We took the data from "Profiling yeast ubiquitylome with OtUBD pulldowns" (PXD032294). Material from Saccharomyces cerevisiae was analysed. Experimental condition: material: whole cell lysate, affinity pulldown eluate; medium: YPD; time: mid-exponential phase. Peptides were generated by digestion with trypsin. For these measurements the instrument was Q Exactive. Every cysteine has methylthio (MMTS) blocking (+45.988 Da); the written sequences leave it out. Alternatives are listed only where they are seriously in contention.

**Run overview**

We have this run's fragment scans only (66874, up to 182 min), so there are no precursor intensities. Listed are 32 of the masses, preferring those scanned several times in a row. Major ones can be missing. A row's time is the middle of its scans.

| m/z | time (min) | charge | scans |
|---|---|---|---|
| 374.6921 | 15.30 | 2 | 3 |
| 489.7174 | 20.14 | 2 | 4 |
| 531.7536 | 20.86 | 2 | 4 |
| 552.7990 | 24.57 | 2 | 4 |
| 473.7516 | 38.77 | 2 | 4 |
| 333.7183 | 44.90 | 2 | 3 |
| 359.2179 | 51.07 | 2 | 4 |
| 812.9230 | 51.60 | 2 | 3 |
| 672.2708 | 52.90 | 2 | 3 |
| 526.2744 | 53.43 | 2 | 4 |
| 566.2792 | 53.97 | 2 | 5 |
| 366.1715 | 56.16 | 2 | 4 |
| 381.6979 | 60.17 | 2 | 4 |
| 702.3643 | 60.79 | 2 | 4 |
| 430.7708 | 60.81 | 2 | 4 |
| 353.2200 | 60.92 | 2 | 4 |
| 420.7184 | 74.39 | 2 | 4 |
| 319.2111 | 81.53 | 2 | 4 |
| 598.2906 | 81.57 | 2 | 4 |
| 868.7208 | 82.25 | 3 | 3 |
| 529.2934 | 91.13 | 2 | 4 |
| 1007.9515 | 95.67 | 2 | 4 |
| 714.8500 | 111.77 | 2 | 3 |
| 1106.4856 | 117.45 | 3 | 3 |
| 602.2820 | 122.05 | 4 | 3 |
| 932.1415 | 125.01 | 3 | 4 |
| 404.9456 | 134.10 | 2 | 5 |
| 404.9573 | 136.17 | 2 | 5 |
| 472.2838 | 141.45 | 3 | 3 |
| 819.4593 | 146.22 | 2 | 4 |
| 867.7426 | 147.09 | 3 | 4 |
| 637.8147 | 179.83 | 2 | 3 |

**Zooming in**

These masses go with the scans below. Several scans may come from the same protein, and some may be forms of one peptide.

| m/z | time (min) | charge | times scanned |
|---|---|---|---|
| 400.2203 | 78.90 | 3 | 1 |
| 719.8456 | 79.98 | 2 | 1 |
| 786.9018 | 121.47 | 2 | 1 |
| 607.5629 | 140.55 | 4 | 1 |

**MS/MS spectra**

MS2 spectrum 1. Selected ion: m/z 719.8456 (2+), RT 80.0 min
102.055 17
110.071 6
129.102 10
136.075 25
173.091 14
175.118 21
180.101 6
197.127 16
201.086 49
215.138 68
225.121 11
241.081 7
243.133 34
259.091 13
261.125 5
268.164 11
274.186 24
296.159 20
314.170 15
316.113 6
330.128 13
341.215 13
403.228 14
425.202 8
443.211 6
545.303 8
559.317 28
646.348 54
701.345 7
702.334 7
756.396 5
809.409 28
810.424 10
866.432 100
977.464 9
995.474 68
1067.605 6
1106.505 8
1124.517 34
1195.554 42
Marked peaks: no assignments
Interpretation: no peptide assigned

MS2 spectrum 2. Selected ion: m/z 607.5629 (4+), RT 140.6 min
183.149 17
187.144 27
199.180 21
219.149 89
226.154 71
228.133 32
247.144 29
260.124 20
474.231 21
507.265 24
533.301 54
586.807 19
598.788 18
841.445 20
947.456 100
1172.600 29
Marked peaks: 947.46 y8, 219.15 a2, 226.15 int. PK, 228.13 int. IN, 247.14 b2, 1172.60 y10, 507.27 y4, 474.23 y8++, 586.81 y10++
Interpretation: VFINVCHSPLVPKPEVDFNAR (confidence 60%)

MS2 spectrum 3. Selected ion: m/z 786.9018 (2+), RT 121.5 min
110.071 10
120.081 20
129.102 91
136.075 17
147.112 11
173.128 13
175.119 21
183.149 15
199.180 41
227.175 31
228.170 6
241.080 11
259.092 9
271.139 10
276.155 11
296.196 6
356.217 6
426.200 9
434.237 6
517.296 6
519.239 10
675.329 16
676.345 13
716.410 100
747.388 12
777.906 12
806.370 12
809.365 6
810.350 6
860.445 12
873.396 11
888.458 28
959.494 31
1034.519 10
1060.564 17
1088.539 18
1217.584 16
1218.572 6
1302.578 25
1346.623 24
Marked peaks: 716.41 y6, 199.18 a2, 227.18 b2, 959.49 y9, 888.46 y8, 1346.62 y12, 175.12 y1, 1088.54 y10, 1217.58 y11, 241.08 int. EE-H2O, 259.09 int. EE, 356.22 b3
Interpretation: IIEEEAGDPMSILR (confidence 99%)

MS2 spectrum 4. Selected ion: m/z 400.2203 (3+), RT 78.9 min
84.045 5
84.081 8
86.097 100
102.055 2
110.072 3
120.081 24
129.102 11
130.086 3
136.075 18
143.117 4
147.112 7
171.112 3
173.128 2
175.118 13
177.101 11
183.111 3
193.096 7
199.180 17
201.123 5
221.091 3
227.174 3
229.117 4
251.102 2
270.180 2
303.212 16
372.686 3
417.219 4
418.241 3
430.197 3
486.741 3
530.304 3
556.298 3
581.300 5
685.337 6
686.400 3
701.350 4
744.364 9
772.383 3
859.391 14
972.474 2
Marked peaks: 86.10 immonium L/I, 136.08 immonium Y, 199.18 a2, 303.21 y2, 859.39 y6, 175.12 y1, 744.36 y5, 84.08 immonium K-NH3, 581.30 y4, 201.12 int. LD-CO, 229.12 int. LD, 227.17 b2, 418.24 y3, 372.69 y5++, 486.74 y7++, 430.20 y6++, 972.47 y7
Interpretation: IILDYYDKR (confidence 99%)

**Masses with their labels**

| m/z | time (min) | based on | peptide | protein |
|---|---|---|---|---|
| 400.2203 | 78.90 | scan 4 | IILDYYDKR | CUE2 |
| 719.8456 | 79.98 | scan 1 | no label | - |
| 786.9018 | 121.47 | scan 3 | IIEEEAGDPMSILR | PIH1 |
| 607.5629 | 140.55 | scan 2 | VFINVCHSPLVPKPEVDFNAR (uncertain) | PIH1, if the peptide is right |